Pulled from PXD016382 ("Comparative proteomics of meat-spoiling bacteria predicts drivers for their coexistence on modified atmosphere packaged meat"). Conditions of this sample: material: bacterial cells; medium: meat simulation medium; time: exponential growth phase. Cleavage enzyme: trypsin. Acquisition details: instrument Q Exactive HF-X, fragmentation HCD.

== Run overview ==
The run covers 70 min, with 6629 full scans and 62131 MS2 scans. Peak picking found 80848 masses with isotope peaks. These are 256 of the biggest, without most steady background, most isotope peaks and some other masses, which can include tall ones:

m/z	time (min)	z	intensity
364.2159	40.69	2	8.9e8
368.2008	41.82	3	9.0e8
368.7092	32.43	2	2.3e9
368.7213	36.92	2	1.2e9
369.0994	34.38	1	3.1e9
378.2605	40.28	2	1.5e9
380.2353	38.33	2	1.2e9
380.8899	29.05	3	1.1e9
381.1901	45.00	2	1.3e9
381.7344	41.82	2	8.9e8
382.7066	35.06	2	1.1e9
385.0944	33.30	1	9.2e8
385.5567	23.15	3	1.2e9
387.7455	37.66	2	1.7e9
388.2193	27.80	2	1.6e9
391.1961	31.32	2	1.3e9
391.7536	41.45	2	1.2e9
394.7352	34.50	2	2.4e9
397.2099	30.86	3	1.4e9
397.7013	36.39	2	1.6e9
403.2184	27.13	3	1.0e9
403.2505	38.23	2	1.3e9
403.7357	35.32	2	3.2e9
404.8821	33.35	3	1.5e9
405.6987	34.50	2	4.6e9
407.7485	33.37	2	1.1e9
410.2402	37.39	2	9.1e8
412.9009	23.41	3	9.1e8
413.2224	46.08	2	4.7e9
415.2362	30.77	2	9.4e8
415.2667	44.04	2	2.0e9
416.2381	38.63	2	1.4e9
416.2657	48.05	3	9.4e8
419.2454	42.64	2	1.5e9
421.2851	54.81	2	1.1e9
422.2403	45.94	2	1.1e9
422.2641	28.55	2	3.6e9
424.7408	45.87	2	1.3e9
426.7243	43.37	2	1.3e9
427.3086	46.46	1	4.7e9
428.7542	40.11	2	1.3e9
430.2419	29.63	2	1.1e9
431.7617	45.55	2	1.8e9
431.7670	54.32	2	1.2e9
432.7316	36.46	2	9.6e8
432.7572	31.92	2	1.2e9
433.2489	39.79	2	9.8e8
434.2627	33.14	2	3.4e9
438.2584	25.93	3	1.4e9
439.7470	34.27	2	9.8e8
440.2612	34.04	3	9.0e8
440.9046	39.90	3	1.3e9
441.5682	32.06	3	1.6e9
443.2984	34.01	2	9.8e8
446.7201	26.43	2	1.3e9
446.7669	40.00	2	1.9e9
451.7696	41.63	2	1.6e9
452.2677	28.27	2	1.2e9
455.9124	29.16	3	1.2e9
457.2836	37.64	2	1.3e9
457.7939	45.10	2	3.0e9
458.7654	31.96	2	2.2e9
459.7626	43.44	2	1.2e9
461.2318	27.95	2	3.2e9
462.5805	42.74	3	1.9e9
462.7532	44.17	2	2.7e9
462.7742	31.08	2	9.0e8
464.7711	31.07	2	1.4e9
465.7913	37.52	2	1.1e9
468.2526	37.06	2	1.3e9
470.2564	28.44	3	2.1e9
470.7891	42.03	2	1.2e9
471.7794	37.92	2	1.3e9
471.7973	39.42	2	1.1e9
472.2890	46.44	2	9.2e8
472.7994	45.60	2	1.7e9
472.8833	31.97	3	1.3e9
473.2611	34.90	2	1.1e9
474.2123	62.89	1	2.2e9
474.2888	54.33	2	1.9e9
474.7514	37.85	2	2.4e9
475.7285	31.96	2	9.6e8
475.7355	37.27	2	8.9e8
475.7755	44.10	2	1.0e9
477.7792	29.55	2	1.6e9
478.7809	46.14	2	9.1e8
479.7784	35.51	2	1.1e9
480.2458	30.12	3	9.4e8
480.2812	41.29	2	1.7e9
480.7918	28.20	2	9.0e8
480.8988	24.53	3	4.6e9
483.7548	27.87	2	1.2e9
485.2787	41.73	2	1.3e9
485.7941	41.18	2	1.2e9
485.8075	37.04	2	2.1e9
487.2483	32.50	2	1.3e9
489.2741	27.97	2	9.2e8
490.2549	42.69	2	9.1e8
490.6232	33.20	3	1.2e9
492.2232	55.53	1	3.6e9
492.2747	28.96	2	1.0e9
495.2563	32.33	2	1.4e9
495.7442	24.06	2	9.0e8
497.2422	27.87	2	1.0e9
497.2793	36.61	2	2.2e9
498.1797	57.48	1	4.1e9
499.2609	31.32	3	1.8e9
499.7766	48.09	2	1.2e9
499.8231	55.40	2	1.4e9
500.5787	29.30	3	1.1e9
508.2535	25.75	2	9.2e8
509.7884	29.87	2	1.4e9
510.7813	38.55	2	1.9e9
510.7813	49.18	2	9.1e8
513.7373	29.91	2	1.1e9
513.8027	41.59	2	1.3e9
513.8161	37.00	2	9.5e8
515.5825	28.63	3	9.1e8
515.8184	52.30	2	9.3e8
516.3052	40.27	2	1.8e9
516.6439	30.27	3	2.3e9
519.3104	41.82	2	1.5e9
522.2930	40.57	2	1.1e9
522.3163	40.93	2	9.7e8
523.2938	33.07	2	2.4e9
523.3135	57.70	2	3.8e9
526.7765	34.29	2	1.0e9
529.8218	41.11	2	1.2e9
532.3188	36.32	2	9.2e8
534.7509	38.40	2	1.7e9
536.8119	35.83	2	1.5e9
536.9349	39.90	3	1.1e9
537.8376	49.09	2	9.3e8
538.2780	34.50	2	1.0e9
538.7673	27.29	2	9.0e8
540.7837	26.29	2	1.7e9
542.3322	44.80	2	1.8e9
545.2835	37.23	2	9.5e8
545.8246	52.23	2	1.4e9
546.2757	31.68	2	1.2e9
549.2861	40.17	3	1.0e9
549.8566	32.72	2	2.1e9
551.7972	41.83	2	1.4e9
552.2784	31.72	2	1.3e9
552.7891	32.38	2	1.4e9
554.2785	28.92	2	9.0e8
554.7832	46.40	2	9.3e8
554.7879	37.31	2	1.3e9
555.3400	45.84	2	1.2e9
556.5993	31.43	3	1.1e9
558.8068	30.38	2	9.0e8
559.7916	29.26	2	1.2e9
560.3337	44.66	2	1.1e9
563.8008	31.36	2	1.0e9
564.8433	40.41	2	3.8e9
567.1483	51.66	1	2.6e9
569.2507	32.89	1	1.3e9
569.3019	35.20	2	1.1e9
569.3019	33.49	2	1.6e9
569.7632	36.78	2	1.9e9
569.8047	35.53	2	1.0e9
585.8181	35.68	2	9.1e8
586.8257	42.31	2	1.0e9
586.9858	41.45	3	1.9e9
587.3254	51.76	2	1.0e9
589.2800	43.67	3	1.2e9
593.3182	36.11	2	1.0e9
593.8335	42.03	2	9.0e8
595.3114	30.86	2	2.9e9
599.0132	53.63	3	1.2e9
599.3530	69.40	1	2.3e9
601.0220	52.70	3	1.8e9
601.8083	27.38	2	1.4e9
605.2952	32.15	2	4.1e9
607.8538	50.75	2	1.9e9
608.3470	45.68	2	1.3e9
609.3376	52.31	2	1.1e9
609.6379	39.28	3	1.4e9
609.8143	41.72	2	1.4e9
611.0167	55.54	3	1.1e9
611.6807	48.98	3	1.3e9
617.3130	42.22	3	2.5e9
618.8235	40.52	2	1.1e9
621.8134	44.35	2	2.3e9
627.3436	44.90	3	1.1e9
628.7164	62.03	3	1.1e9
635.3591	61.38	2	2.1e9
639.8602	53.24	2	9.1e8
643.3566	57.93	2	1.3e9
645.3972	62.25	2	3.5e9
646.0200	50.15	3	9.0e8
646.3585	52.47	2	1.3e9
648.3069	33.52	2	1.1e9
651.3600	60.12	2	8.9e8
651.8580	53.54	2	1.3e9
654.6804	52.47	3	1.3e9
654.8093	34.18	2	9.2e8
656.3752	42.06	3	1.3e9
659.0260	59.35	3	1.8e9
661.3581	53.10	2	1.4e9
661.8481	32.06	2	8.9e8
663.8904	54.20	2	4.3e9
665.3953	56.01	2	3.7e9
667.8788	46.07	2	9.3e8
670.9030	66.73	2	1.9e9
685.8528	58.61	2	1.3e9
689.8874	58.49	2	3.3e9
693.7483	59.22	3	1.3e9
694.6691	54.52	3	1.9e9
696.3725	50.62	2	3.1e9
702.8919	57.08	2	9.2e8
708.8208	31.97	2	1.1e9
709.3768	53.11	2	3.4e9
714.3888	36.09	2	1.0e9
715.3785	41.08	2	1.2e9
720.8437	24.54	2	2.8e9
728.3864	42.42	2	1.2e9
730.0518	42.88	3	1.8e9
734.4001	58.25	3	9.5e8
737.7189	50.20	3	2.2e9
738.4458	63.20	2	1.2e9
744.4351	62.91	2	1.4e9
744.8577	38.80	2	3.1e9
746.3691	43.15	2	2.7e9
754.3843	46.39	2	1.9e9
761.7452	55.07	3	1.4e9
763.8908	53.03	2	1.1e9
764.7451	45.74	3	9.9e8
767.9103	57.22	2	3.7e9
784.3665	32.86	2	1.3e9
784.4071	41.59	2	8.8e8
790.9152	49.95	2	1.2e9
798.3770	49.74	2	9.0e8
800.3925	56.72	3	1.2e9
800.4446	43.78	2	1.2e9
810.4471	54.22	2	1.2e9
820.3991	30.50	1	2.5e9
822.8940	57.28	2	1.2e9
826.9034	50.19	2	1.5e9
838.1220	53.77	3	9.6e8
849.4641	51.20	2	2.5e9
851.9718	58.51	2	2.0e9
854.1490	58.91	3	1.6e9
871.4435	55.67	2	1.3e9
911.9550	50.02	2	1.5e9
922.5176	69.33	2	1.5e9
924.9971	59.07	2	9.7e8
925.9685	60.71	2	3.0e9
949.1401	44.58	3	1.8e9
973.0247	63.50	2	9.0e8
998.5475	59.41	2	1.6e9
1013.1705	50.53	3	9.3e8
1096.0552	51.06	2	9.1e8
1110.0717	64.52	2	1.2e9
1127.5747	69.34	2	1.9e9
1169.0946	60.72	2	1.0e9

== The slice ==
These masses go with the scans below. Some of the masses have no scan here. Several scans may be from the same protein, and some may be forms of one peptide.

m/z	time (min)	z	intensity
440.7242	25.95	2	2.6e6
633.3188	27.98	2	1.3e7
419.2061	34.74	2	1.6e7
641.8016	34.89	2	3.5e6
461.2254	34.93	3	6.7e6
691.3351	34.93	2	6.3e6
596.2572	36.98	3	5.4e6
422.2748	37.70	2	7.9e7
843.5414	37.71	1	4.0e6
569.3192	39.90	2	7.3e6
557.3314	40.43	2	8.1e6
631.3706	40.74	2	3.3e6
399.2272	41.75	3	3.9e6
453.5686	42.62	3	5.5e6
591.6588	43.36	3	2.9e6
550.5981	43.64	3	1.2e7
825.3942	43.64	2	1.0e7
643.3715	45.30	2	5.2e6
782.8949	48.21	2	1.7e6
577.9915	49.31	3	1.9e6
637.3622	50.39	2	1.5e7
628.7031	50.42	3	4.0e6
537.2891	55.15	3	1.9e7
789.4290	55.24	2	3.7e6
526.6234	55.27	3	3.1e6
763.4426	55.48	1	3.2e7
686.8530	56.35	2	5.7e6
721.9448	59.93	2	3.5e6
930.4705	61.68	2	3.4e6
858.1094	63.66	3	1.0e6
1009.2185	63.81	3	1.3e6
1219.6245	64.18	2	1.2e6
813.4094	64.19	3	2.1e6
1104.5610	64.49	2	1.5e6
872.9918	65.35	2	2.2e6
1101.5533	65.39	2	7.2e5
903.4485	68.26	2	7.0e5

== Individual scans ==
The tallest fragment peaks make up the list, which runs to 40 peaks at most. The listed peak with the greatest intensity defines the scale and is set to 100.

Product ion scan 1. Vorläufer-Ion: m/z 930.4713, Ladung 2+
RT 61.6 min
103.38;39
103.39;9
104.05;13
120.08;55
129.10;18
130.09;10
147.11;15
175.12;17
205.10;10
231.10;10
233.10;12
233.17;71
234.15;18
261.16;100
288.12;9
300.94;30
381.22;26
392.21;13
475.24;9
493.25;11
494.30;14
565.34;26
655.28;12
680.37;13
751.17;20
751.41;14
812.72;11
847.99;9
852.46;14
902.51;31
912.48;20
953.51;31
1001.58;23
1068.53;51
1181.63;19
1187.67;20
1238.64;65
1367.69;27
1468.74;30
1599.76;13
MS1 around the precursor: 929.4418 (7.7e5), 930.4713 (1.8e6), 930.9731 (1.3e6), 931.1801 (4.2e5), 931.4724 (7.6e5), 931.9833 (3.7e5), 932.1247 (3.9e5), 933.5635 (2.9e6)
Candidate: FLMTEGLDTTADALFSK
Reliability: 99%
Next best: -
Protein: Signal transduction histidine-protein kinase ArlS (RAK27_06565, A0AAW9JXS8)
Peak identities:
* 261.16 = b2
* 233.17 = a2
* 1238.64 = y12
* 120.08 = imm F
* 1068.53 = y10
* 953.51 = y9
* 1468.74 = y14
* 1367.69 = y13
* 565.34 = y5
* 381.22 = y3
* 1181.63 = y11
* 129.10 = y1-H2O
* 234.15 = y2
* 147.11 = y1
* 751.41 = y7
* 852.46 = y8
* 494.30 = y4
* 104.05 = imm M
* 392.21 = b3
* 680.37 = y6
* 233.10 = int MT
* 493.25 = b4
* 205.10 = int MT-CO
* 130.09 = y1-NH3
* 231.10 = int TE
* 288.12 = int TEG
* 475.24 = b4-H2O

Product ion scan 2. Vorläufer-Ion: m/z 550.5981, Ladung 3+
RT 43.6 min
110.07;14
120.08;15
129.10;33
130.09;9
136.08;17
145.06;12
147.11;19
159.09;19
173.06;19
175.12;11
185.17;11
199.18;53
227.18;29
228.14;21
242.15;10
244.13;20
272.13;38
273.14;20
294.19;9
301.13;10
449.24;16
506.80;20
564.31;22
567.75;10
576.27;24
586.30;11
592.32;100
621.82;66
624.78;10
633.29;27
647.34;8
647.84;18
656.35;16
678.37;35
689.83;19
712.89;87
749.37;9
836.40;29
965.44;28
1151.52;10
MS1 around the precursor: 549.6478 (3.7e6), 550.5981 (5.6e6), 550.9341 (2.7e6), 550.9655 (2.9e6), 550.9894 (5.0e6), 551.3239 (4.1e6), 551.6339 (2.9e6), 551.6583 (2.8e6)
Candidate: DGVLNWESYHSSQK
Reliability: 99%
Next best: -
Protein: Alpha/beta hydrolase (RAK27_16940, A0AAW9JUW5)
Peak identities:
* 272.13 = b3
* 129.10 = y1-H2O
* 836.40 = y7
* 965.44 = y8
* 633.29 = y10(2+)
* 576.27 = y9(2+)
* 244.13 = a3
* 173.06 = b2
* 159.09 = imm W
* 689.83 = y11(2+)
* 147.11 = y1
* 136.08 = imm Y
* 449.24 = y4
* 110.07 = imm H
* 145.06 = a2
* 586.30 = y5
* 567.75 = y9-NH3(2+)
* 1151.52 = y9
* 624.78 = y10-NH3(2+)
* 130.09 = y1-NH3
* 749.37 = y6

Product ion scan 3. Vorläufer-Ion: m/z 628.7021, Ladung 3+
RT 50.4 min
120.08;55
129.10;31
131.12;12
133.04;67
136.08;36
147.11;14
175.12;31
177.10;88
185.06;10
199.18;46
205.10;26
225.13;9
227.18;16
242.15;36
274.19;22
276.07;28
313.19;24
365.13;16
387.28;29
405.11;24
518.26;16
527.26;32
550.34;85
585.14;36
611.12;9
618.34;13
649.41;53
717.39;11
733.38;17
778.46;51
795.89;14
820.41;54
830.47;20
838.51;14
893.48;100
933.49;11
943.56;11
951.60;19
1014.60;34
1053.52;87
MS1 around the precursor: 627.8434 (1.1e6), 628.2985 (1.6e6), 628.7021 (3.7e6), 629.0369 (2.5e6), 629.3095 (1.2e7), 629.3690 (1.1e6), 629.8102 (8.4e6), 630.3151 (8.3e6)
Candidate: LIDGKPITLISN[Deamidated]GEVSVK
Reliability: 90%
Next best: -
Protein: DUF421 domain-containing protein (RAK27_11055, A0AAW9JUG6)
Peak identities:
* 820.41 = y8
* 199.18 = a2
* 129.10 = y1-H2O
* 951.60 = b9
* 733.38 = y7
* 227.18 = b2
* 147.11 = y1
* 838.51 = b8

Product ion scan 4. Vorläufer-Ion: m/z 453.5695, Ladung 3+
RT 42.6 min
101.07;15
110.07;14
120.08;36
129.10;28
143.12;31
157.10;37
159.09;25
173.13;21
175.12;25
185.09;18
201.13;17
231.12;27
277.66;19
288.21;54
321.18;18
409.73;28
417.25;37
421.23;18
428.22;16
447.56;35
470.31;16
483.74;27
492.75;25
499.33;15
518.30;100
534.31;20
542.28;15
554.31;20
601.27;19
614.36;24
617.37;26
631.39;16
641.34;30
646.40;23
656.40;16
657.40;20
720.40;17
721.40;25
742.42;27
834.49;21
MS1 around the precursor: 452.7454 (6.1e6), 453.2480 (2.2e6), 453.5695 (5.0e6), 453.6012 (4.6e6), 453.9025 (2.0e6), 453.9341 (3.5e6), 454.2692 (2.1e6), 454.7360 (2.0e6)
Candidate: QFVEDVSHELR
Reliability: 99%
Next best: -
Protein: Signal transduction histidine-protein kinase ArlS (RAK27_06565, A0AAW9JXS8)
Peak identities:
* 288.21 = y2
* 417.25 = y3
* 120.08 = imm F
* 447.56 = precursor-H2O(3+)
* 641.34 = y5
* 483.74 = y8-H2O(2+)
* 175.12 = y1
* 492.75 = y8(2+)
* 554.31 = y4
* 601.27 = b5-H2O
* 277.66 = y4(2+)
* 321.18 = y5(2+)
* 428.22 = y7(2+)
* 101.07 = a1
* 542.28 = y9(2+)
* 110.07 = imm H

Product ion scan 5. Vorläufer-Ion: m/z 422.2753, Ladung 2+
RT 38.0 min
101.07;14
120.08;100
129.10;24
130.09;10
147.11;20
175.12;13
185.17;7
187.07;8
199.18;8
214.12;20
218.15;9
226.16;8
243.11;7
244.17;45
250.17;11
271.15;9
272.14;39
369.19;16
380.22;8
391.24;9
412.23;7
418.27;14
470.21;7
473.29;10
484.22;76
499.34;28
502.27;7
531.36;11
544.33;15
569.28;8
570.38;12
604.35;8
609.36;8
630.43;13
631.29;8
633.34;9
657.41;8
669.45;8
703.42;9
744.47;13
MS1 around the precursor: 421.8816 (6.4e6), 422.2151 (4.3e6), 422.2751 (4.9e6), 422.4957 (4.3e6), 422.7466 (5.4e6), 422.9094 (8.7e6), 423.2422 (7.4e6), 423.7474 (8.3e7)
Candidate: VNVITVAK
Reliability: 99%
Next best: -
Protein: PTS sugar transporter subunit IIB (RAK27_14610, A0AAW9K9T7)
Peak identities:
* 129.10 = y1-H2O
* 214.12 = b2
* 147.11 = y1
* 418.27 = y4
* 630.43 = y6
* 744.47 = y7
* 531.36 = y5
* 130.09 = y1-NH3
* 218.15 = y2

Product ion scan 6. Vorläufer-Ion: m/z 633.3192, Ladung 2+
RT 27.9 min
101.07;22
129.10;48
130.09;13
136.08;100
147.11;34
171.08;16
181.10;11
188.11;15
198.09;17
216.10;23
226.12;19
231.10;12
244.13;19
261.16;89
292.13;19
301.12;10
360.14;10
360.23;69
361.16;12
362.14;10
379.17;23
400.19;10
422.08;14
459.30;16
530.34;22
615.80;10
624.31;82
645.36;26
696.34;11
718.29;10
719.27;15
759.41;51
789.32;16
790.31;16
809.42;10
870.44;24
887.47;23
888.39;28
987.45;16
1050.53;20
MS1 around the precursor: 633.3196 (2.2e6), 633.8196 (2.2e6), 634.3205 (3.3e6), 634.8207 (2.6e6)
Candidate: QSYQNDAVVNK
Reliability: 99%
Next best: -
Protein: Methyltransferase domain-containing protein (RAK27_15500, A0AAW9JT87)
Peak identities:
* 136.08 = imm Y
* 261.16 = y2
* 624.31 = precursor-H2O(2+)
* 360.23 = y3
* 759.41 = y7
* 129.10 = y1-H2O
* 147.11 = y1
* 888.39 = b8-H2O
* 645.36 = y6
* 870.44 = y8-NH3
* 887.47 = y8
* 216.10 = b2
* 379.17 = b3
* 101.07 = a1
* 530.34 = y5
* 1050.53 = y9
* 292.13 = int YQ
* 244.13 = y2-NH3
* 198.09 = b2-H2O
* 789.32 = b7-H2O
* 459.30 = y4
* 790.31 = b7-NH3
* 188.11 = a2
* 719.27 = b6-NH3
* 130.09 = y1-NH3
* 361.16 = b3-H2O
* 718.29 = b6-H2O
* 362.14 = b3-NH3
* 400.19 = int NDAV
* 301.12 = int NDA

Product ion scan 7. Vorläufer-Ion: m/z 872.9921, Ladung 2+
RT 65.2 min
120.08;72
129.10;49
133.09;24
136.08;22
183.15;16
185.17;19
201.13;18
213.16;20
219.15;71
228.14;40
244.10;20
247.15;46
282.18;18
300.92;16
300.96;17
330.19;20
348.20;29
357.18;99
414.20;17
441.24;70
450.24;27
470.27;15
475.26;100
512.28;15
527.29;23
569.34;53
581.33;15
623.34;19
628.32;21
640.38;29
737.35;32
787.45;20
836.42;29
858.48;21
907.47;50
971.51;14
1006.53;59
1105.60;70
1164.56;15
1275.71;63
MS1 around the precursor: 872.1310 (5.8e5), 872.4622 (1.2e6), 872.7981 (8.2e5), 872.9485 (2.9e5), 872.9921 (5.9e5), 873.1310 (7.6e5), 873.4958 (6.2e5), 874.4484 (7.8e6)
Candidate: INEIGIVVAVFDPSGSK
Reliability: 99%
Next best: -
Protein: Signal transduction histidine-protein kinase ArlS (RAK27_06565, A0AAW9JXS8)
Peak identities:
* 475.26 = y5
* 357.18 = b3
* 120.08 = imm F
* 219.15 = int VF-CO
* 1105.60 = y11
* 1275.71 = y13
* 1006.53 = y10
* 907.47 = y9
* 129.10 = y1-H2O
* 247.15 = int VF
* 228.14 = b2
* 737.35 = y7
* 640.38 = b6
* 836.42 = y8
* 527.29 = b5
* 213.16 = int IV
* 244.10 = int NE
* 623.34 = b6-NH3
* 185.17 = int IV-CO
* 414.20 = int NEIG
* 470.27 = b4

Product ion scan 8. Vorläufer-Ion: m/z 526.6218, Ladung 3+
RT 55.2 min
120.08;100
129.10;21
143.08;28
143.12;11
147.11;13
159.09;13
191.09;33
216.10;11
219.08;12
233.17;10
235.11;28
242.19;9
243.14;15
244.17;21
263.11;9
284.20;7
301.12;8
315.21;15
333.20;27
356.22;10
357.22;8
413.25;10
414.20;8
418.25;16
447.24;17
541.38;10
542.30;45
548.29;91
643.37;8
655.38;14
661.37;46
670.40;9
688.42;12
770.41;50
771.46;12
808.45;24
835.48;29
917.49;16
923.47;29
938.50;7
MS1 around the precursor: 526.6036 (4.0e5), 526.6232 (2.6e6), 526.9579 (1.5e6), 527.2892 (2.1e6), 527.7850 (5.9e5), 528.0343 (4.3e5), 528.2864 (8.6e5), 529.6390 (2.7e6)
Candidate: KIDQGIDFLTNWK
Reliability: 99%
Next best: -
Protein: Methyltransferase domain-containing protein (RAK27_15500, A0AAW9JT87)
Peak identities:
* 120.08 = imm F
* 548.29 = y4
* 770.41 = b7
* 661.37 = y5
* 542.30 = b5
* 923.47 = y7
* 235.11 = int DF-CO
* 333.20 = y2
* 808.45 = y6
* 129.10 = y1-H2O
* 447.24 = y3
* 917.49 = b8
* 655.38 = b6
* 159.09 = imm W
* 147.11 = y1
* 216.10 = int TN
* 263.11 = int DF
* 242.19 = b2
* 301.12 = int DQG
* 357.22 = b3
* 414.20 = int IDQG
* 643.37 = y5-H2O
Probable co-eluting peptide: SMFM[Oxidation]LLAPK (2+, m/z 527.28): b2 219.08, y2 244.17, y3 315.21, y5 541.38, y6 688.42, y7 835.48

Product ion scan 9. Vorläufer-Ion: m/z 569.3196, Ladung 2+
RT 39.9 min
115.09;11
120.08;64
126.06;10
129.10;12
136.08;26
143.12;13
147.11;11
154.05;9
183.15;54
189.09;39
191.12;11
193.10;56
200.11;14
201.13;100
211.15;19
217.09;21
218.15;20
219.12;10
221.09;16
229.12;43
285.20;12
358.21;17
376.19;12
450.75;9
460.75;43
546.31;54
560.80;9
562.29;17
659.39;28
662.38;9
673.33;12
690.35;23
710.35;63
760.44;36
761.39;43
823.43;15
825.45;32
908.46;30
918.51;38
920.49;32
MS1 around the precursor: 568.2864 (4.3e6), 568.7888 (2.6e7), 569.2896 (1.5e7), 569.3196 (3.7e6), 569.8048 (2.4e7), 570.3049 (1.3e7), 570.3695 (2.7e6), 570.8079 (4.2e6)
Candidate: AAGIYEVSTVK
Reliability: 90%
Next best: -
Protein: DUF421 domain-containing protein (RAK27_11055, A0AAW9JUG6)
Peak identities:
* 825.45 = y7
* 136.08 = imm Y
* 200.11 = b3
* 115.09 = a2
* 147.11 = y1
* 662.38 = y6
* 560.80 = precursor-NH3(2+)

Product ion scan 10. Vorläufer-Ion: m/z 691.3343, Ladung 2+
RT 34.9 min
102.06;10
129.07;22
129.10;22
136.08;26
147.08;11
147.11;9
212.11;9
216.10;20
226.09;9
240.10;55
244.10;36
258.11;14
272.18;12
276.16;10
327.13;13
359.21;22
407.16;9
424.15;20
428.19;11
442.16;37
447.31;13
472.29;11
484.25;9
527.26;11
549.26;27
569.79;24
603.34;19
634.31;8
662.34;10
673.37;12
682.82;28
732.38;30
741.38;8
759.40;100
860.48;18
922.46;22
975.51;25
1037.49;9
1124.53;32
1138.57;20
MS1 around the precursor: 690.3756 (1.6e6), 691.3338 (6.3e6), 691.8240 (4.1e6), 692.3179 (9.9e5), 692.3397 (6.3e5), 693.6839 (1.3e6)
Candidate: NEYDKEMLSPR
Reliability: 99%
Next best: -
Protein: Methyltransferase domain-containing protein (RAK27_15500, A0AAW9JT87)
Peak identities:
* 244.10 = b2
* 732.38 = y6
* 682.82 = precursor-NH3(2+)
* 136.08 = imm Y
* 975.51 = y8
* 569.79 = y9(2+)
* 359.21 = y3
* 1138.57 = y9
* 216.10 = a2
* 603.34 = y5
* 860.48 = y7
* 272.18 = y2
* 472.29 = y4
* 102.06 = imm E
* 226.09 = b2-H2O
* 407.16 = b3
* 634.31 = y10(2+)
Probable co-eluting peptide: EQSDYPLGTDEK (2+, m/z 691.32): y1 147.11, b2 258.11, y2 276.16, y5 549.26, y6 662.34, y7 759.40, y8 922.46, y9 1037.49, y10 1124.53

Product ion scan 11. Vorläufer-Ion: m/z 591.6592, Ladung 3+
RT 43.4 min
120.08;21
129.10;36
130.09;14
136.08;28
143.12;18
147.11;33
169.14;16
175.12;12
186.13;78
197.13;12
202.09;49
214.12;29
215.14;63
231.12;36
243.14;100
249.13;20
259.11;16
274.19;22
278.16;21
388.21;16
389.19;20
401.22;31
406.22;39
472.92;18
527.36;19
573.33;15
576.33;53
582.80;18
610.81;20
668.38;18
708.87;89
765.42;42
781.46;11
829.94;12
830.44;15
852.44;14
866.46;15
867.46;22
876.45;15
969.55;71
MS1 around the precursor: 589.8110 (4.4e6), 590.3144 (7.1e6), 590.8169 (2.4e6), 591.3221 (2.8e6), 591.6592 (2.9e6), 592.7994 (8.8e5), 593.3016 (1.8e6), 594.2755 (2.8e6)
Candidate: IELPVTDKGEETIAEK at M+1
Reliability: 90%
Next best: -
Protein: DUF5068 domain-containing protein (RAK27_09095, A0AAW9K5Z0)
Peak identities:
* 243.14 = b2
* 708.87 = y13(2+)
* 215.14 = a2
* 765.42 = y14(2+)
* 129.10 = y1-H2O
* 147.11 = y1
* 610.81 = y11(2+)
* 472.92 = y13(3+)
* 830.44 = y15(2+) isotope
* 876.45 = y8
* 130.09 = y1-NH3
* 829.94 = y15(2+)

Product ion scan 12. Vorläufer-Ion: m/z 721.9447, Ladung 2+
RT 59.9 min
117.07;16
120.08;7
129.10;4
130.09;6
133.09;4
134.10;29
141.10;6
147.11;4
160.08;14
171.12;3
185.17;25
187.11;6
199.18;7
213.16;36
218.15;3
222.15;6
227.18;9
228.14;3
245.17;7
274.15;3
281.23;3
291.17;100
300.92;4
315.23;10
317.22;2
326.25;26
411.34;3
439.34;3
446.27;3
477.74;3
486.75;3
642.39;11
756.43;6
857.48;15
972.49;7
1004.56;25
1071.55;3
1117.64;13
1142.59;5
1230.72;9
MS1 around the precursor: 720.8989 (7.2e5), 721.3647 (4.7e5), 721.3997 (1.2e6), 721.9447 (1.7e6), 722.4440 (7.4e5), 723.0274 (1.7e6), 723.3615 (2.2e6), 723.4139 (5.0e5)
Candidate: VILLFTNPVEVAK
Reliability: 99%
Next best: -
Protein: PTS sugar transporter subunit IIB (RAK27_14610, A0AAW9K9T7)
Peak identities:
* 213.16 = b2
* 326.25 = b3
* 185.17 = a2
* 1004.56 = y9
* 857.48 = y8
* 1117.64 = y10
* 642.39 = y6
* 227.18 = int IL
* 1230.72 = y11
* 199.18 = int IL-CO
* 120.08 = imm F
* 756.43 = y7
* 130.09 = y1-NH3
* 147.11 = y1
* 129.10 = y1-H2O
* 446.27 = y4
* 218.15 = y2
* 411.34 = a4
* 439.34 = b4
* 171.12 = int VA
* 317.22 = y3

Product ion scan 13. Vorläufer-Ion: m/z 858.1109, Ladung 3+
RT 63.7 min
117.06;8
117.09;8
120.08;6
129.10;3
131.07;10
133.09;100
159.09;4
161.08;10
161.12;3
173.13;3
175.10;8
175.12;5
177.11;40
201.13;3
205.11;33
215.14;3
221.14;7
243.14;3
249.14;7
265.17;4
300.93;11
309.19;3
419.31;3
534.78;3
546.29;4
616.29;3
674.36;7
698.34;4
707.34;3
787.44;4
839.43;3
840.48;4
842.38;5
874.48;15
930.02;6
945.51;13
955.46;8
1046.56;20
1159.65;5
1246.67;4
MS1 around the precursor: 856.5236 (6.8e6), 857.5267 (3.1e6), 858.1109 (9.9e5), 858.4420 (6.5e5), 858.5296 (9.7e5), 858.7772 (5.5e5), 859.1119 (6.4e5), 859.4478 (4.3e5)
Candidate: WGKEDPEILEESLTASLQEIER
Reliability: 99%
Next best: -
Protein: Signal transduction histidine-protein kinase ArlS (RAK27_06565, A0AAW9JXS8)
Peak identities:
* 1046.56 = y9
* 874.48 = y7
* 945.51 = y8
* 955.46 = b8
* 674.36 = y5
* 842.38 = b7
* 175.12 = y1
* 1159.65 = y10
* 1246.67 = y11
* 159.09 = imm W
* 787.44 = y6
* 698.34 = b12-H2O(2+)
* 546.29 = y4
* 534.78 = b9(2+)
* 616.29 = b5
* 707.34 = b12(2+)

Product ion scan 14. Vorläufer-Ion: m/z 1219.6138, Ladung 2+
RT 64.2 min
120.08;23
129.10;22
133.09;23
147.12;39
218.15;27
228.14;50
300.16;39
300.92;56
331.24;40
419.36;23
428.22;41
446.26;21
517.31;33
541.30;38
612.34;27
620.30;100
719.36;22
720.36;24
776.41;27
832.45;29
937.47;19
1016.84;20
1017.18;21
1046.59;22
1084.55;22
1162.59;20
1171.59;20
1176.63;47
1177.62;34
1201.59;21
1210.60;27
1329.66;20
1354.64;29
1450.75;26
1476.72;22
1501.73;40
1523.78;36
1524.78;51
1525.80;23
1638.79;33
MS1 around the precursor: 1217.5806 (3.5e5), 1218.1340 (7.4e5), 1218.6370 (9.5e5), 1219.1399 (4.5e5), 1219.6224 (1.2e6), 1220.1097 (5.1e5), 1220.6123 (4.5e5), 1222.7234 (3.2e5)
Candidate: DAIQLASTHFSSAFWC[Carbamidomethyl]VADLAK
Reliability: 99%
Next best: -
Protein: Methyltransferase domain-containing protein (RAK27_15500, A0AAW9JT87)
Peak identities:
* 428.22 = b4
* 331.24 = y3
* 1501.73 = y13
* 300.16 = b3
* 147.12 = y1
* 541.30 = b5
* 1638.79 = y14
* 517.31 = y5
* 1354.64 = y12
* 776.41 = y7
* 218.15 = y2
* 1210.60 = precursor-H2O(2+)
* 612.34 = b6
* 120.08 = imm F
* 1084.55 = b10
* 129.10 = y1-H2O
* 1476.72 = b14
* 446.26 = y4
* 1171.59 = b11
* 1329.66 = b13
* 1162.59 = y10-H2O
* 937.47 = b9

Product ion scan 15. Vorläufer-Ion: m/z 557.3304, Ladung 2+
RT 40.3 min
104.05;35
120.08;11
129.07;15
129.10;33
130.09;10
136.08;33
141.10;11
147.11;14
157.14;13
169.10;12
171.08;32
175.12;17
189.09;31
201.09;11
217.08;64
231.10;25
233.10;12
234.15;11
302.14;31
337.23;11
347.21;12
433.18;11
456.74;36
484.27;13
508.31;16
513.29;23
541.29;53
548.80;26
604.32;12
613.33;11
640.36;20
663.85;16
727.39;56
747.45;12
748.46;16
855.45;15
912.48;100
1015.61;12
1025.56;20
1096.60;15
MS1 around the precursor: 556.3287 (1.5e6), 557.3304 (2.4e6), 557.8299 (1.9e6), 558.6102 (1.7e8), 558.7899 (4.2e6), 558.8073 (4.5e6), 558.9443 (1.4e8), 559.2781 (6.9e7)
Candidate: unidentified

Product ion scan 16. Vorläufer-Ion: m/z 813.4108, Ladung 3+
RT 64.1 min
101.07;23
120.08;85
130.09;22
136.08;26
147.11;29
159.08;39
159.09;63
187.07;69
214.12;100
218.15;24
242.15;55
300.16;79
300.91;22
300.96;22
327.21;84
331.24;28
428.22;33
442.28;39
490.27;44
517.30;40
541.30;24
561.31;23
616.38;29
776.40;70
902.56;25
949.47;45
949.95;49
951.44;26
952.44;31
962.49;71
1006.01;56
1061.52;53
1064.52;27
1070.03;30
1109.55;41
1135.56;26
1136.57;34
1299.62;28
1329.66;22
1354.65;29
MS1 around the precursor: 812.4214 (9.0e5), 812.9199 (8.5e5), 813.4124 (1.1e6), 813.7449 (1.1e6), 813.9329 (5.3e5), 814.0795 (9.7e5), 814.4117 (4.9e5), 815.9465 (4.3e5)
The same neutral mass as scan 14, at another charge and at about the same time. Shared peaks include scan 14's b5, b13, y1, y2, y3, y5, y7 and y12.
Candidate: DAIQLASTHFSSAFWC[Carbamidomethyl]VADLAK
Reliability: 98%
Next best: -
Protein: Methyltransferase domain-containing protein (RAK27_15500, A0AAW9JT87)
Peak identities:
* 120.08 = imm F
* 300.16 = b3
* 962.49 = y8
* 776.40 = y7
* 187.07 = b2
* 159.09 = imm W
* 1006.01 = y18(2+)
* 242.15 = int IQ
* 1061.52 = y19-NH3(2+)
* 949.47 = y17(2+)
* 1109.55 = y9
* 517.30 = y5
* 159.08 = a2
* 428.22 = b4
* 1070.03 = y19(2+)
* 616.38 = y6
* 147.11 = y1
* 1354.65 = y12
* 331.24 = y3
* 541.30 = b5
* 218.15 = y2
* 101.07 = imm Q
* 1329.66 = b13
* 130.09 = y1-NH3

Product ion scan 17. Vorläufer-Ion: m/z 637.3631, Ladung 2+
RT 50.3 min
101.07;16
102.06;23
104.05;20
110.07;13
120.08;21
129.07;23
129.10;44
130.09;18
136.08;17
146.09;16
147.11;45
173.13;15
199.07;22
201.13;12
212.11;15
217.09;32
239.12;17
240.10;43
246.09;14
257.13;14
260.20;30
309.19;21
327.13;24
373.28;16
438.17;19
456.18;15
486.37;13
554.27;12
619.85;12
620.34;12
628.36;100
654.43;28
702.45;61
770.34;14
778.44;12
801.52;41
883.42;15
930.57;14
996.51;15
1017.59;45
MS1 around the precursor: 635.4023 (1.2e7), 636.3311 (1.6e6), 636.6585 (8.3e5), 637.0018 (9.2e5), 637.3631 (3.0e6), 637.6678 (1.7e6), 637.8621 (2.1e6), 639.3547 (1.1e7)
Candidate: QQSEVSELLLK
Reliability: 99%
Next best: -
Protein: Alpha/beta hydrolase (RAK27_16940, A0AAW9JUW5)
Peak identities:
* 628.36 = precursor-H2O(2+)
* 702.45 = y6
* 1017.59 = y9
* 147.11 = y1
* 129.10 = y1-H2O
* 240.10 = b2-NH3
* 801.52 = y7
* 217.09 = int SE
* 260.20 = y2
* 327.13 = b3-NH3
* 102.06 = imm E
* 199.07 = int SE-H2O
* 130.09 = y1-NH3
* 239.12 = b2-H2O
* 101.07 = a1
* 373.28 = y3
* 996.51 = b9-H2O
* 456.18 = b4-NH3
* 257.13 = b2
* 770.34 = b7-H2O
* 930.57 = y8
* 486.37 = y4
* 554.27 = b5-H2O

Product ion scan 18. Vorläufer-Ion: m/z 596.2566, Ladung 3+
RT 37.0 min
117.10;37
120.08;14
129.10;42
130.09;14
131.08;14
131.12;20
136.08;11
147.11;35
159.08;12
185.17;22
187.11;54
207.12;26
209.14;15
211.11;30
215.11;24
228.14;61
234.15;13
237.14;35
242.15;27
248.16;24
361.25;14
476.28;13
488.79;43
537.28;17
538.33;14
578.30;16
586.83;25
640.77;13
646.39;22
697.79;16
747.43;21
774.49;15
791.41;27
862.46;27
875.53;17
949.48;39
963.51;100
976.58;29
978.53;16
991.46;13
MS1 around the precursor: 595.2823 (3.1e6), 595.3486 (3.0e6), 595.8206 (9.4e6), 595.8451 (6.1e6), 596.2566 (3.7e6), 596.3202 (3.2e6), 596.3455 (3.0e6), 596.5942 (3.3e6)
Candidate: GTSFNC[Carbamidomethyl]EN[Deamidated]GHSFDVSK
Reliability: 80%
Next best: anything else (prob. 20%)
Protein: Methyltransferase domain-containing protein (RAK27_15500, A0AAW9JT87), if the peptide is right
Peak identities:
* 129.10 = y1-H2O
* 147.11 = y1
* 697.79 = y12(2+)
* 120.08 = imm F
* 130.09 = y1-NH3
* 131.08 = a2
* 991.46 = y9
* 234.15 = y2
* 640.77 = y11(2+)
* 159.08 = b2

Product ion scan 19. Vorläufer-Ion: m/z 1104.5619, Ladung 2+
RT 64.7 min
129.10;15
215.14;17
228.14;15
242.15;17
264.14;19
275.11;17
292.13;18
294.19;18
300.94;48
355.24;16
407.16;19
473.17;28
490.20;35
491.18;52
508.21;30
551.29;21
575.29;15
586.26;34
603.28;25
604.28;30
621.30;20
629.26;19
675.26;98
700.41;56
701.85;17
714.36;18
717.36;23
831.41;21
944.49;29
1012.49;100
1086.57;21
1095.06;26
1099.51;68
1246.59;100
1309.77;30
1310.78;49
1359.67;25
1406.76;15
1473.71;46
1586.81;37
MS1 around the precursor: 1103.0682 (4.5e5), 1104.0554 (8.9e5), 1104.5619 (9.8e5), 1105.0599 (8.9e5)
Candidate: QYDTILNIFSPSNYQEFK at M+1
Reliability: 60%
Next best: QYDTLLNIFSPSNYQEFK at M+1 (prob. 30%)
Protein: Methyltransferase domain-containing protein (RAK27_15500, A0AAW9JT87)
Peak identities (best match):
* 1012.49 = y8
* 1246.59 = y10
* 1099.51 = y9
* 491.18 = b4-NH3
* 1473.71 = y12
* 1586.81 = y13
* 490.20 = b4-H2O
* 508.21 = b4
* 604.28 = b5-NH3
* 944.49 = b8-NH3
* 1095.06 = precursor-H2O(2+)
* 603.28 = b5-H2O
* 1359.67 = y11
* 551.29 = y4
* 621.30 = b5
* 264.14 = a2
* 407.16 = b3
* 292.13 = b2
* 294.19 = y2
* 714.36 = y5
* 215.14 = int TI
* 275.11 = b2-NH3
* 129.10 = y1-H2O
* 228.14 = int LN

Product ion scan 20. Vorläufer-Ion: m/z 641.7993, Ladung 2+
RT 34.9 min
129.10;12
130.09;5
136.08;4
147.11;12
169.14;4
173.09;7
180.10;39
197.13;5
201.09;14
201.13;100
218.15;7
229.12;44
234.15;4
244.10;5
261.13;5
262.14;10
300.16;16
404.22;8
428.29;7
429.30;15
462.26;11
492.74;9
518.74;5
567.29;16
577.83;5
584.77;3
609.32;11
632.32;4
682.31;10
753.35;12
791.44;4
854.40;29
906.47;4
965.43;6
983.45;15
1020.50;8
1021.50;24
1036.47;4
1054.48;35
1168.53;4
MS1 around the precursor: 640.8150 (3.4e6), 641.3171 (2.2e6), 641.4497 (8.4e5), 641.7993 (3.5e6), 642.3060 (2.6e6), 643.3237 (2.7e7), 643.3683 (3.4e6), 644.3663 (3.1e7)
Candidate: DIAETADYGEAK
Reliability: 90%
Next best: -
Protein: DUF5068 domain-containing protein (RAK27_09095, A0AAW9K5Z0)
Peak identities:
* 201.13 = a2
* 229.12 = b2
* 1054.48 = y10
* 854.40 = y8
* 567.29 = y5
* 300.16 = b3
* 983.45 = y9
* 753.35 = y7
* 129.10 = y1-H2O
* 147.11 = y1
* 682.31 = y6
* 404.22 = y4
* 218.15 = y2
* 173.09 = int TA
* 965.43 = y9-H2O
* 518.74 = y10-H2O(2+)
* 130.09 = y1-NH3
* 136.08 = imm Y
* 1036.47 = y10-H2O

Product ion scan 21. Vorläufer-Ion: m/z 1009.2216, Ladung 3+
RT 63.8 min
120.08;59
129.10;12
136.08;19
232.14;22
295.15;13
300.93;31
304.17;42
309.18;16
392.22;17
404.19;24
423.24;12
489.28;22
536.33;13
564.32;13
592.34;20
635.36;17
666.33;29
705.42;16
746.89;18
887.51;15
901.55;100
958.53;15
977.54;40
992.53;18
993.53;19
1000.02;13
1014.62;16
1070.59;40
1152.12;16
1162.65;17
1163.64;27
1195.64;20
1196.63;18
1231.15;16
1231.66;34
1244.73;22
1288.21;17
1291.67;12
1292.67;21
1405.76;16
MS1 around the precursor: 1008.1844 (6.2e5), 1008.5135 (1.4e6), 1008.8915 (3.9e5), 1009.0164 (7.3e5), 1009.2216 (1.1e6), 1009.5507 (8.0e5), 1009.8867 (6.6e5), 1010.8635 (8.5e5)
Candidate: GVFFLASYPDEKGALNATELPVLSITGSK at M+1
Reliability: 90%
Next best: -
Protein: Alpha/beta hydrolase (RAK27_16940, A0AAW9JUW5)
Peak identities:
* 901.55 = y9
* 120.08 = imm F
* 304.17 = b3
* 1070.59 = y21(2+)
* 1244.73 = y12
* 592.34 = y6
* 1195.64 = y23(2+)
* 136.08 = imm Y
* 635.36 = b6
* 392.22 = y4
* 1231.15 = y24(2+)
* 705.42 = y7
* 1014.62 = y10
* 1152.12 = y22(2+)
* 295.15 = int FF
* 564.32 = b5
* 536.33 = a5
* 129.10 = a2

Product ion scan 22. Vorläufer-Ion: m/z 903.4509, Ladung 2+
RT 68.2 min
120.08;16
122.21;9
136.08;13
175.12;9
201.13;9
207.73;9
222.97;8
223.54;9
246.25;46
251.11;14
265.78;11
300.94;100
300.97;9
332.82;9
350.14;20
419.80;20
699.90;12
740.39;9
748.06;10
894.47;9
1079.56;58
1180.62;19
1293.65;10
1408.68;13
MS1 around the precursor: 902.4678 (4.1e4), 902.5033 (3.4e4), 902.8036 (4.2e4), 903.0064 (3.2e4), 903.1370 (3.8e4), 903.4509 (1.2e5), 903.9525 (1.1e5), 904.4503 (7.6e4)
Candidate: YSFDLTPELFSDLMK
Reliability: 90%
Next best: -
Protein: Methyltransferase domain-containing protein (RAK27_15500, A0AAW9JT87)
Peak identities:
* 1079.56 = y9
* 120.08 = imm F
* 251.11 = b2
* 1408.68 = y12
* 136.08 = imm Y
* 1293.65 = y11

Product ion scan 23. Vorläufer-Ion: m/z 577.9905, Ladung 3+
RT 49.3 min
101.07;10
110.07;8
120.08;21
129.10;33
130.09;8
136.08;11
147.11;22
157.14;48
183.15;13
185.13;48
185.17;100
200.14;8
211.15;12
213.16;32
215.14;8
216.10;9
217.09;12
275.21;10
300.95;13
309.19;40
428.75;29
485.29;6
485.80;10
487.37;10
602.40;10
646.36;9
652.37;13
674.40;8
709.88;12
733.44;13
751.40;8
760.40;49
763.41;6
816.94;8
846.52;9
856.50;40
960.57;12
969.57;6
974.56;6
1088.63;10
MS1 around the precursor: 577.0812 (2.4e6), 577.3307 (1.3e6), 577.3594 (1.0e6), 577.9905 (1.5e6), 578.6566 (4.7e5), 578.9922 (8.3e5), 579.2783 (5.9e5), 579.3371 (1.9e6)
Candidate: VITDSQQNLMDVLKK
Reliability: 99%
Next best: -
Protein: PTS sugar transporter subunit IIB (RAK27_14610, A0AAW9K9T7)
Peak identities:
* 185.17 = a2
* 760.40 = y13(2+)
* 129.10 = y1-H2O
* 213.16 = b2
* 147.11 = y1
* 733.44 = y6
* 709.88 = y12(2+)
* 960.57 = y8
* 217.09 = int TD
* 487.37 = y4
* 275.21 = y2
* 1088.63 = y9
* 602.40 = y5
* 101.07 = imm Q
* 216.10 = int SQ
* 846.52 = y7
* 816.94 = y14(2+)
* 130.09 = y1-NH3
* 751.40 = y13-H2O(2+)
* 215.14 = int IT

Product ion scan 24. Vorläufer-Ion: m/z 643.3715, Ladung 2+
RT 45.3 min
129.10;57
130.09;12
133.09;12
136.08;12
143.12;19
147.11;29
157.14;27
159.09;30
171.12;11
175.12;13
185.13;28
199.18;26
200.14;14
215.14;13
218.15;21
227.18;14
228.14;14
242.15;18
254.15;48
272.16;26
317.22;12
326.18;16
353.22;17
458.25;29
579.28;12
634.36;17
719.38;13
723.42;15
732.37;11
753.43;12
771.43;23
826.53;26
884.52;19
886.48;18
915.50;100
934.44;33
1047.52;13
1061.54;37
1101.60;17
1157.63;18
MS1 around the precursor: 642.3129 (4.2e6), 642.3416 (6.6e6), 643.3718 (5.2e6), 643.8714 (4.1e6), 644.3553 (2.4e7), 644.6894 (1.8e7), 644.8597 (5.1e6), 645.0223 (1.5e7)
Candidate: KGTLYFLTGSAK
Reliability: 90%
Next best: AISVPVGSETLGR (prob. 5%)
Protein: Methyltransferase domain-containing protein (RAK27_15500, A0AAW9JT87)
Peak identities (best match):
* 129.10 = y1-H2O
* 147.11 = y1
* 218.15 = y2
* 886.48 = y8
* 1157.63 = y11
* 634.36 = precursor-H2O(2+)
* 723.42 = y7
* 200.14 = y2-H2O
* 130.09 = y1-NH3
* 136.08 = imm Y

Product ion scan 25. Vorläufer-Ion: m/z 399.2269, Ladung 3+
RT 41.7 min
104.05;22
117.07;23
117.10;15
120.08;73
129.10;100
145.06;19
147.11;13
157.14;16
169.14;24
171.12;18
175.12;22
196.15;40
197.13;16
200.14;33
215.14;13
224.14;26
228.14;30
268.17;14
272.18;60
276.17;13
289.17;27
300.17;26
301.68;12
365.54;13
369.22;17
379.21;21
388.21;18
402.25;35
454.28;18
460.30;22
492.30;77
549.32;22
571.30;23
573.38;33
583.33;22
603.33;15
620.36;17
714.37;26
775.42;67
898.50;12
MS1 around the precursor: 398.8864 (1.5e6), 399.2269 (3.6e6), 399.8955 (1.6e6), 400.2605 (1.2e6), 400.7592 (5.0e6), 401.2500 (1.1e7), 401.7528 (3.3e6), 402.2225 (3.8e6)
Candidate: TPVAIMEGHLK
Reliability: 90%
Next best: -
Protein: Signal transduction histidine-protein kinase ArlS (RAK27_06565, A0AAW9JXS8)
Peak identities:
* 129.10 = y1-H2O
* 714.37 = y6
* 104.05 = imm M
* 583.33 = y5
* 171.12 = a2
* 454.28 = y4
* 369.22 = b4
* 147.11 = y1
* 365.54 = y10(3+)
* 898.50 = y8

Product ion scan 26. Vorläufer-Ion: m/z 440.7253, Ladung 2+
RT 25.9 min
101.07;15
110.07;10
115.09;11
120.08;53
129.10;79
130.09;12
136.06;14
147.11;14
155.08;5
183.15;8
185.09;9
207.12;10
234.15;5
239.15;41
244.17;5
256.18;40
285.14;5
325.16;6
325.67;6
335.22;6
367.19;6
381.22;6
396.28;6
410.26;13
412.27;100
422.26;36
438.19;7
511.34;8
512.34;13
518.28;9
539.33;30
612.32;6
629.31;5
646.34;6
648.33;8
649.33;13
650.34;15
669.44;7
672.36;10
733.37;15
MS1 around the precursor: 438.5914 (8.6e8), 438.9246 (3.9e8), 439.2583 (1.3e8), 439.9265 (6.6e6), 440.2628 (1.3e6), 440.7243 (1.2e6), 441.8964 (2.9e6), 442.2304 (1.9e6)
Candidate: FSQHFSK
Reliability: 99%
Next best: -
Protein: Methyltransferase domain-containing protein (RAK27_15500, A0AAW9JT87)
Peak identities:
* 129.10 = y1-H2O
* 120.08 = imm F
* 733.37 = y6
* 101.07 = imm Q
* 147.11 = y1
* 130.09 = y1-NH3
* 207.12 = a2
* 110.07 = imm H
* 518.28 = y4
* 381.22 = y3
* 367.19 = y6(2+)
* 646.34 = y5
* 234.15 = y2
* 629.31 = y5-NH3

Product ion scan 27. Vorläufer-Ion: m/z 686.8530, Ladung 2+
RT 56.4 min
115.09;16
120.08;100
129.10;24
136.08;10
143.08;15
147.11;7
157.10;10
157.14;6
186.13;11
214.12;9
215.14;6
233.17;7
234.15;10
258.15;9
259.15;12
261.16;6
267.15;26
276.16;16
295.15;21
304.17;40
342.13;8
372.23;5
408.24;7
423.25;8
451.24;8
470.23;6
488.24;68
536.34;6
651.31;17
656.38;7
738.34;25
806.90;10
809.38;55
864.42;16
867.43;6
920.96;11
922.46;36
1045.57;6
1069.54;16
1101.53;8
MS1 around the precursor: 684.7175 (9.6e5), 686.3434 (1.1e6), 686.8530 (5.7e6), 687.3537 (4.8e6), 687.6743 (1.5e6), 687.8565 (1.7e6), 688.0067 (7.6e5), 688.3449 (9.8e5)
Candidate: GVFFLASYPDEK
Reliability: 99%
Next best: -
Protein: Alpha/beta hydrolase (RAK27_16940, A0AAW9JUW5)
Peak identities:
* 120.08 = imm F
* 488.24 = y4
* 809.38 = y7
* 304.17 = b3
* 922.46 = y8
* 267.15 = int FF-CO
* 738.34 = y6
* 129.10 = a2
* 295.15 = int FF
* 651.31 = y5
* 1069.54 = y9
* 276.16 = y2
* 136.08 = imm Y
* 157.10 = b2
* 258.15 = y2-H2O
* 451.24 = b4
* 342.13 = int PDE
* 423.25 = a4
* 147.11 = y1
* 233.17 = int FL-CO
* 408.24 = int FFL
* 470.23 = y4-H2O
* 261.16 = int FL

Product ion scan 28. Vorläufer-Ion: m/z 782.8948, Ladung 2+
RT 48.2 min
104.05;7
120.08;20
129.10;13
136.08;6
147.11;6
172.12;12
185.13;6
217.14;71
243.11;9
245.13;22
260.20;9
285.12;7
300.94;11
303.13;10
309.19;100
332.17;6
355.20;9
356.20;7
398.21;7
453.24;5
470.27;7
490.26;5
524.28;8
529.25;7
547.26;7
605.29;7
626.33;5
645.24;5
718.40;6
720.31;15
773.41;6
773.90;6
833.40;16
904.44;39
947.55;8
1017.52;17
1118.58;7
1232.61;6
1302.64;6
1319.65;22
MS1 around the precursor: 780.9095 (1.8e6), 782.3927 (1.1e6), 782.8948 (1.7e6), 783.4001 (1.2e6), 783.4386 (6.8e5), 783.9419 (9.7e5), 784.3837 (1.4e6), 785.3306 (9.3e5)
Candidate: MISNTIAIDDDDLK at M+1
Reliability: 99%
Next best: -
Protein: PTS sugar transporter subunit IIB (RAK27_14610, A0AAW9K9T7)
Peak identities:
* 217.14 = a2
* 904.44 = y8
* 245.13 = b2
* 1319.65 = y12
* 1017.52 = y9
* 833.40 = y7
* 720.31 = y6
* 129.10 = y1-H2O
* 303.13 = int SNT
* 260.20 = y2
* 547.26 = b5
* 605.29 = y5
* 529.25 = b5-H2O
* 104.05 = imm M
* 285.12 = int SNT-H2O
* 147.11 = y1
* 185.13 = int IA
* 332.17 = b3
* 1232.61 = y11
* 490.26 = y4

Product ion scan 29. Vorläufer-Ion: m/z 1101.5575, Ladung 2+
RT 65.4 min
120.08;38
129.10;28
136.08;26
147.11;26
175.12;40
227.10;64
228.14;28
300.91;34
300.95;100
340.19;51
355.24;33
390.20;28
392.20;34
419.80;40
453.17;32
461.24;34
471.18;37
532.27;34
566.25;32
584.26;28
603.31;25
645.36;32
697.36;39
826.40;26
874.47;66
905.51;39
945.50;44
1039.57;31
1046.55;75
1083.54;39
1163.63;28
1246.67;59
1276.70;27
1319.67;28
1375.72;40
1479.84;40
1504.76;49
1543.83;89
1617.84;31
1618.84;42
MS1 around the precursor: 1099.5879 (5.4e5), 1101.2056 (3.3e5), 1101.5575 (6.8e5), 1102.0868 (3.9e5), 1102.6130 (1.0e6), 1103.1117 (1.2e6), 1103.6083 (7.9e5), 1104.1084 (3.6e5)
Candidate: EDPEILEESLTASLQEIER at M+1
Reliability: 99%
Next best: -
Protein: Signal transduction histidine-protein kinase ArlS (RAK27_06565, A0AAW9JXS8)
Peak identities:
* 1046.55 = y9
* 874.47 = y7
* 1246.67 = y11
* 1504.76 = y13
* 945.50 = y8
* 1618.84 = y14 isotope
* 175.12 = y1
* 1375.72 = y12
* 471.18 = b4
* 566.25 = b5-H2O
* 453.17 = b4-H2O
* 1617.84 = y14
* 584.26 = b5

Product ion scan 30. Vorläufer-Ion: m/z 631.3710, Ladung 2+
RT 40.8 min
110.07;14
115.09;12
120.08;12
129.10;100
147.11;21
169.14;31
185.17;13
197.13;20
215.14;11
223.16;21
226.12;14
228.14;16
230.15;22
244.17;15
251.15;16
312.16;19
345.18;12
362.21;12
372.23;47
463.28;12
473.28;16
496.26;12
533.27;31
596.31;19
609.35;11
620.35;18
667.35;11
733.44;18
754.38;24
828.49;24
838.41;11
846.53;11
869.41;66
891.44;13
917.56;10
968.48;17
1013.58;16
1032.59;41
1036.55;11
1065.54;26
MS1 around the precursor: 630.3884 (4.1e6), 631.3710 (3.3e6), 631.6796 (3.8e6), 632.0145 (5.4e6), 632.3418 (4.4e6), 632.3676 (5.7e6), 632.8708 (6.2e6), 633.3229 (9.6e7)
Candidate: TKDALIFTPQK
Reliability: 99%
Next best: -
Protein: Alpha/beta hydrolase (RAK27_16940, A0AAW9JUW5)
Peak identities:
* 129.10 = y1-H2O
* 372.23 = y3
* 1032.59 = y9
* 230.15 = b2
* 147.11 = y1
* 733.44 = y6
* 620.35 = y5
* 473.28 = y4
* 362.21 = int IFT
* 345.18 = b3
* 120.08 = imm F
* 846.53 = y7
* 917.56 = y8

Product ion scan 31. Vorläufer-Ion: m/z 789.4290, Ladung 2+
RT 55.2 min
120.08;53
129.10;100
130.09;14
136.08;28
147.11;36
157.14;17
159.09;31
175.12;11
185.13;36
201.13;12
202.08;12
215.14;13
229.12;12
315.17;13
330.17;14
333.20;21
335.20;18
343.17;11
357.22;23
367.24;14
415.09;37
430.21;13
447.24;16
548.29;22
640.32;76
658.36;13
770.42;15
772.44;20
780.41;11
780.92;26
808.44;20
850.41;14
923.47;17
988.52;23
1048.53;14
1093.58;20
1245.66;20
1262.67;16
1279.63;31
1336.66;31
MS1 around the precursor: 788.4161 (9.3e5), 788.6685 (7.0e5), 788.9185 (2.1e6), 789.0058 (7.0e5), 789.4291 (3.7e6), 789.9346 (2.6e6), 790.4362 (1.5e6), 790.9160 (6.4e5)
Same neutral mass as scan 8, at another charge and at about the same time. The peaks in common include that scan's b3, b7, y1, y2, y3, y4, y6 and y7.
Candidate: KIDQGIDFLTNWK
Reliability: 99%
Next best: -
Protein: Methyltransferase domain-containing protein (RAK27_15500, A0AAW9JT87)
Peak identities:
* 129.10 = y1-H2O
* 120.08 = imm F
* 147.11 = y1
* 1336.66 = y11
* 159.09 = imm W
* 780.92 = precursor-NH3(2+)
* 357.22 = b3
* 548.29 = y4
* 333.20 = y2
* 1093.58 = y9
* 1245.66 = b11
* 808.44 = y6
* 923.47 = y7
* 447.24 = y3
* 770.42 = b7
* 130.09 = y1-NH3
* 430.21 = y3-NH3
* 780.41 = precursor-H2O(2+)

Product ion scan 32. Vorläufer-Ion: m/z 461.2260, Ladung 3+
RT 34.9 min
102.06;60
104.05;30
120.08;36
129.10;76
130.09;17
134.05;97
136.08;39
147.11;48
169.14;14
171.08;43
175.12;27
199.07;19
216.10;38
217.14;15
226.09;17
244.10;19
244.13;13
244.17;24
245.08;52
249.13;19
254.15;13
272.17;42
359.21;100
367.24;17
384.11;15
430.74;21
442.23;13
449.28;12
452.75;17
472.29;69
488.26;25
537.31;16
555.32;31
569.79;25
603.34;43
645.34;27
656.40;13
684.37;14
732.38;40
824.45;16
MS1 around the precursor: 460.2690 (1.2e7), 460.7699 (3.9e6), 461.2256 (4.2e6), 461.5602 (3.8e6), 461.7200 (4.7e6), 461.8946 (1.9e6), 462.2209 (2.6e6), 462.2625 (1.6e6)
The same neutral mass as scan 10, at another charge and at about the same time. Recurring here: scan 10's b2, y2, y3, y4, y5, y6 and y9(2+).
Candidate: NEYDKEMLSPR
Reliability: 99%
Next best: -
Protein: Methyltransferase domain-containing protein (RAK27_15500, A0AAW9JT87)
Peak identities:
* 359.21 = y3
* 472.29 = y4
* 102.06 = imm E
* 603.34 = y5
* 272.17 = y2
* 732.38 = y6
* 136.08 = imm Y
* 216.10 = a2
* 104.05 = imm M
* 175.12 = y1
* 569.79 = y9(2+)
* 488.26 = y8(2+)
* 430.74 = y7(2+)
* 244.10 = b2
* 226.09 = b2-H2O
* 244.13 = int DK

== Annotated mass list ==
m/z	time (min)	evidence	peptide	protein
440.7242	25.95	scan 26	FSQHFSK	Methyltransferase domain-containing protein (A0AAW9JT87)
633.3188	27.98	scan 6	QSYQNDAVVNK	Methyltransferase domain-containing protein (A0AAW9JT87)
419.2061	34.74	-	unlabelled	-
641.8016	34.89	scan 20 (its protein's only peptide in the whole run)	DIAETADYGEAK	DUF5068 domain-containing protein (A0AAW9K5Z0) (rests on one peptide)
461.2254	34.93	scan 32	NEYDKEMLSPR	Methyltransferase domain-containing protein (A0AAW9JT87)
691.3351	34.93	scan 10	NEYDKEMLSPR	Methyltransferase domain-containing protein (A0AAW9JT87)
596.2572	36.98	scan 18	GTSFNC[Carbamidomethyl]EN[Deamidated]GHSFDVSK (uncertain)	Methyltransferase domain-containing protein (A0AAW9JT87), if the peptide is right
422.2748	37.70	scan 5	VNVITVAK	PTS sugar transporter subunit IIB (A0AAW9K9T7)
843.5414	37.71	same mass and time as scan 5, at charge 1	VNVITVAK	PTS sugar transporter subunit IIB (A0AAW9K9T7)
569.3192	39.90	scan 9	AAGIYEVSTVK	DUF421 domain-containing protein (A0AAW9JUG6)
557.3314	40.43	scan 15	unlabelled	-
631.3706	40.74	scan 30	TKDALIFTPQK	Alpha/beta hydrolase (A0AAW9JUW5)
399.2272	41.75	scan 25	TPVAIMEGHLK	Signal transduction histidine-protein kinase ArlS (A0AAW9JXS8)
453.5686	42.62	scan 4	QFVEDVSHELR	Signal transduction histidine-protein kinase ArlS (A0AAW9JXS8)
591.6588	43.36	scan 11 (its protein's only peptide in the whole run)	IELPVTDKGEETIAEK at M+1	DUF5068 domain-containing protein (A0AAW9K5Z0) (rests on one peptide)
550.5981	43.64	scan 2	DGVLNWESYHSSQK	Alpha/beta hydrolase (A0AAW9JUW5)
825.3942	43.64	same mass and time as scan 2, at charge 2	DGVLNWESYHSSQK	Alpha/beta hydrolase (A0AAW9JUW5)
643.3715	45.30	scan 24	KGTLYFLTGSAK	Methyltransferase domain-containing protein (A0AAW9JT87)
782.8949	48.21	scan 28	MISNTIAIDDDDLK at M+1	PTS sugar transporter subunit IIB (A0AAW9K9T7)
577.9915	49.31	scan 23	VITDSQQNLMDVLKK	PTS sugar transporter subunit IIB (A0AAW9K9T7)
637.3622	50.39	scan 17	QQSEVSELLLK	Alpha/beta hydrolase (A0AAW9JUW5)
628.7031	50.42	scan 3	LIDGKPITLISN[Deamidated]GEVSVK	DUF421 domain-containing protein (A0AAW9JUG6)
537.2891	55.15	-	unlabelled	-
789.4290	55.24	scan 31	KIDQGIDFLTNWK	Methyltransferase domain-containing protein (A0AAW9JT87)
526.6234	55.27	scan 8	KIDQGIDFLTNWK	Methyltransferase domain-containing protein (A0AAW9JT87)
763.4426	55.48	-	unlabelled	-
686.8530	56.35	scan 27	GVFFLASYPDEK	Alpha/beta hydrolase (A0AAW9JUW5)
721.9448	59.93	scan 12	VILLFTNPVEVAK	PTS sugar transporter subunit IIB (A0AAW9K9T7)
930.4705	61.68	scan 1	FLMTEGLDTTADALFSK	Signal transduction histidine-protein kinase ArlS (A0AAW9JXS8)
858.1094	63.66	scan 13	WGKEDPEILEESLTASLQEIER	Signal transduction histidine-protein kinase ArlS (A0AAW9JXS8)
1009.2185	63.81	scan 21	GVFFLASYPDEKGALNATELPVLSITGSK at M+1	Alpha/beta hydrolase (A0AAW9JUW5)
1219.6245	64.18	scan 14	DAIQLASTHFSSAFWC[Carbamidomethyl]VADLAK	Methyltransferase domain-containing protein (A0AAW9JT87)
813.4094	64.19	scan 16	DAIQLASTHFSSAFWC[Carbamidomethyl]VADLAK	Methyltransferase domain-containing protein (A0AAW9JT87)
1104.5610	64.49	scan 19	QYDTILNIFSPSNYQEFK at M+1 (I or L uncertain)	Methyltransferase domain-containing protein (A0AAW9JT87)
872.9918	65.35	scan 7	INEIGIVVAVFDPSGSK	Signal transduction histidine-protein kinase ArlS (A0AAW9JXS8)
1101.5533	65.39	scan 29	EDPEILEESLTASLQEIER at M+1	Signal transduction histidine-protein kinase ArlS (A0AAW9JXS8)
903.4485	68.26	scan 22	YSFDLTPELFSDLMK	Methyltransferase domain-containing protein (A0AAW9JT87)

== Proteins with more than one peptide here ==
- Scans 1, 4, 7, 13, 25 and 29: 6 peptides of Signal transduction histidine-protein kinase ArlS (RAK27_06565, A0AAW9JXS8). These scans cover residues 101-134, 280-301 and 306-327 of its 504 residues.
- Scans 2, 17, 21, 27 and 30: 5 peptides of Alpha/beta hydrolase (RAK27_16940, A0AAW9JUW5). These scans cover residues 52-62, 151-193 and 231-241 of its 278 residues.
- Scans 3 and 9: 2 peptides of DUF421 domain-containing protein (RAK27_11055, A0AAW9JUG6). These scans cover residues 89-106 and 124-134 of its 211 residues.
- Scans 5, 12, 23 and 28: 4 peptides of PTS sugar transporter subunit IIB (RAK27_14610, A0AAW9K9T7). These scans cover residues 59-66, 81-93, 117-130 and 147-161 of its 164 residues.
- Scans 6, 8, 10, 14, 16, 19, 22, 24, 26, 31 and 32: 8 peptides of Methyltransferase domain-containing protein (RAK27_15500, A0AAW9JT87). These scans cover residues 3-15, 48-70, 131-152, 159-176, 210-227 and 235-249 of its 285 residues. Scan 18 may belong here too.
- Scans 11 and 20: 2 peptides of DUF5068 domain-containing protein (RAK27_09095, A0AAW9K5Z0). These scans cover residues 244-259 and 283-294 of its 425 residues.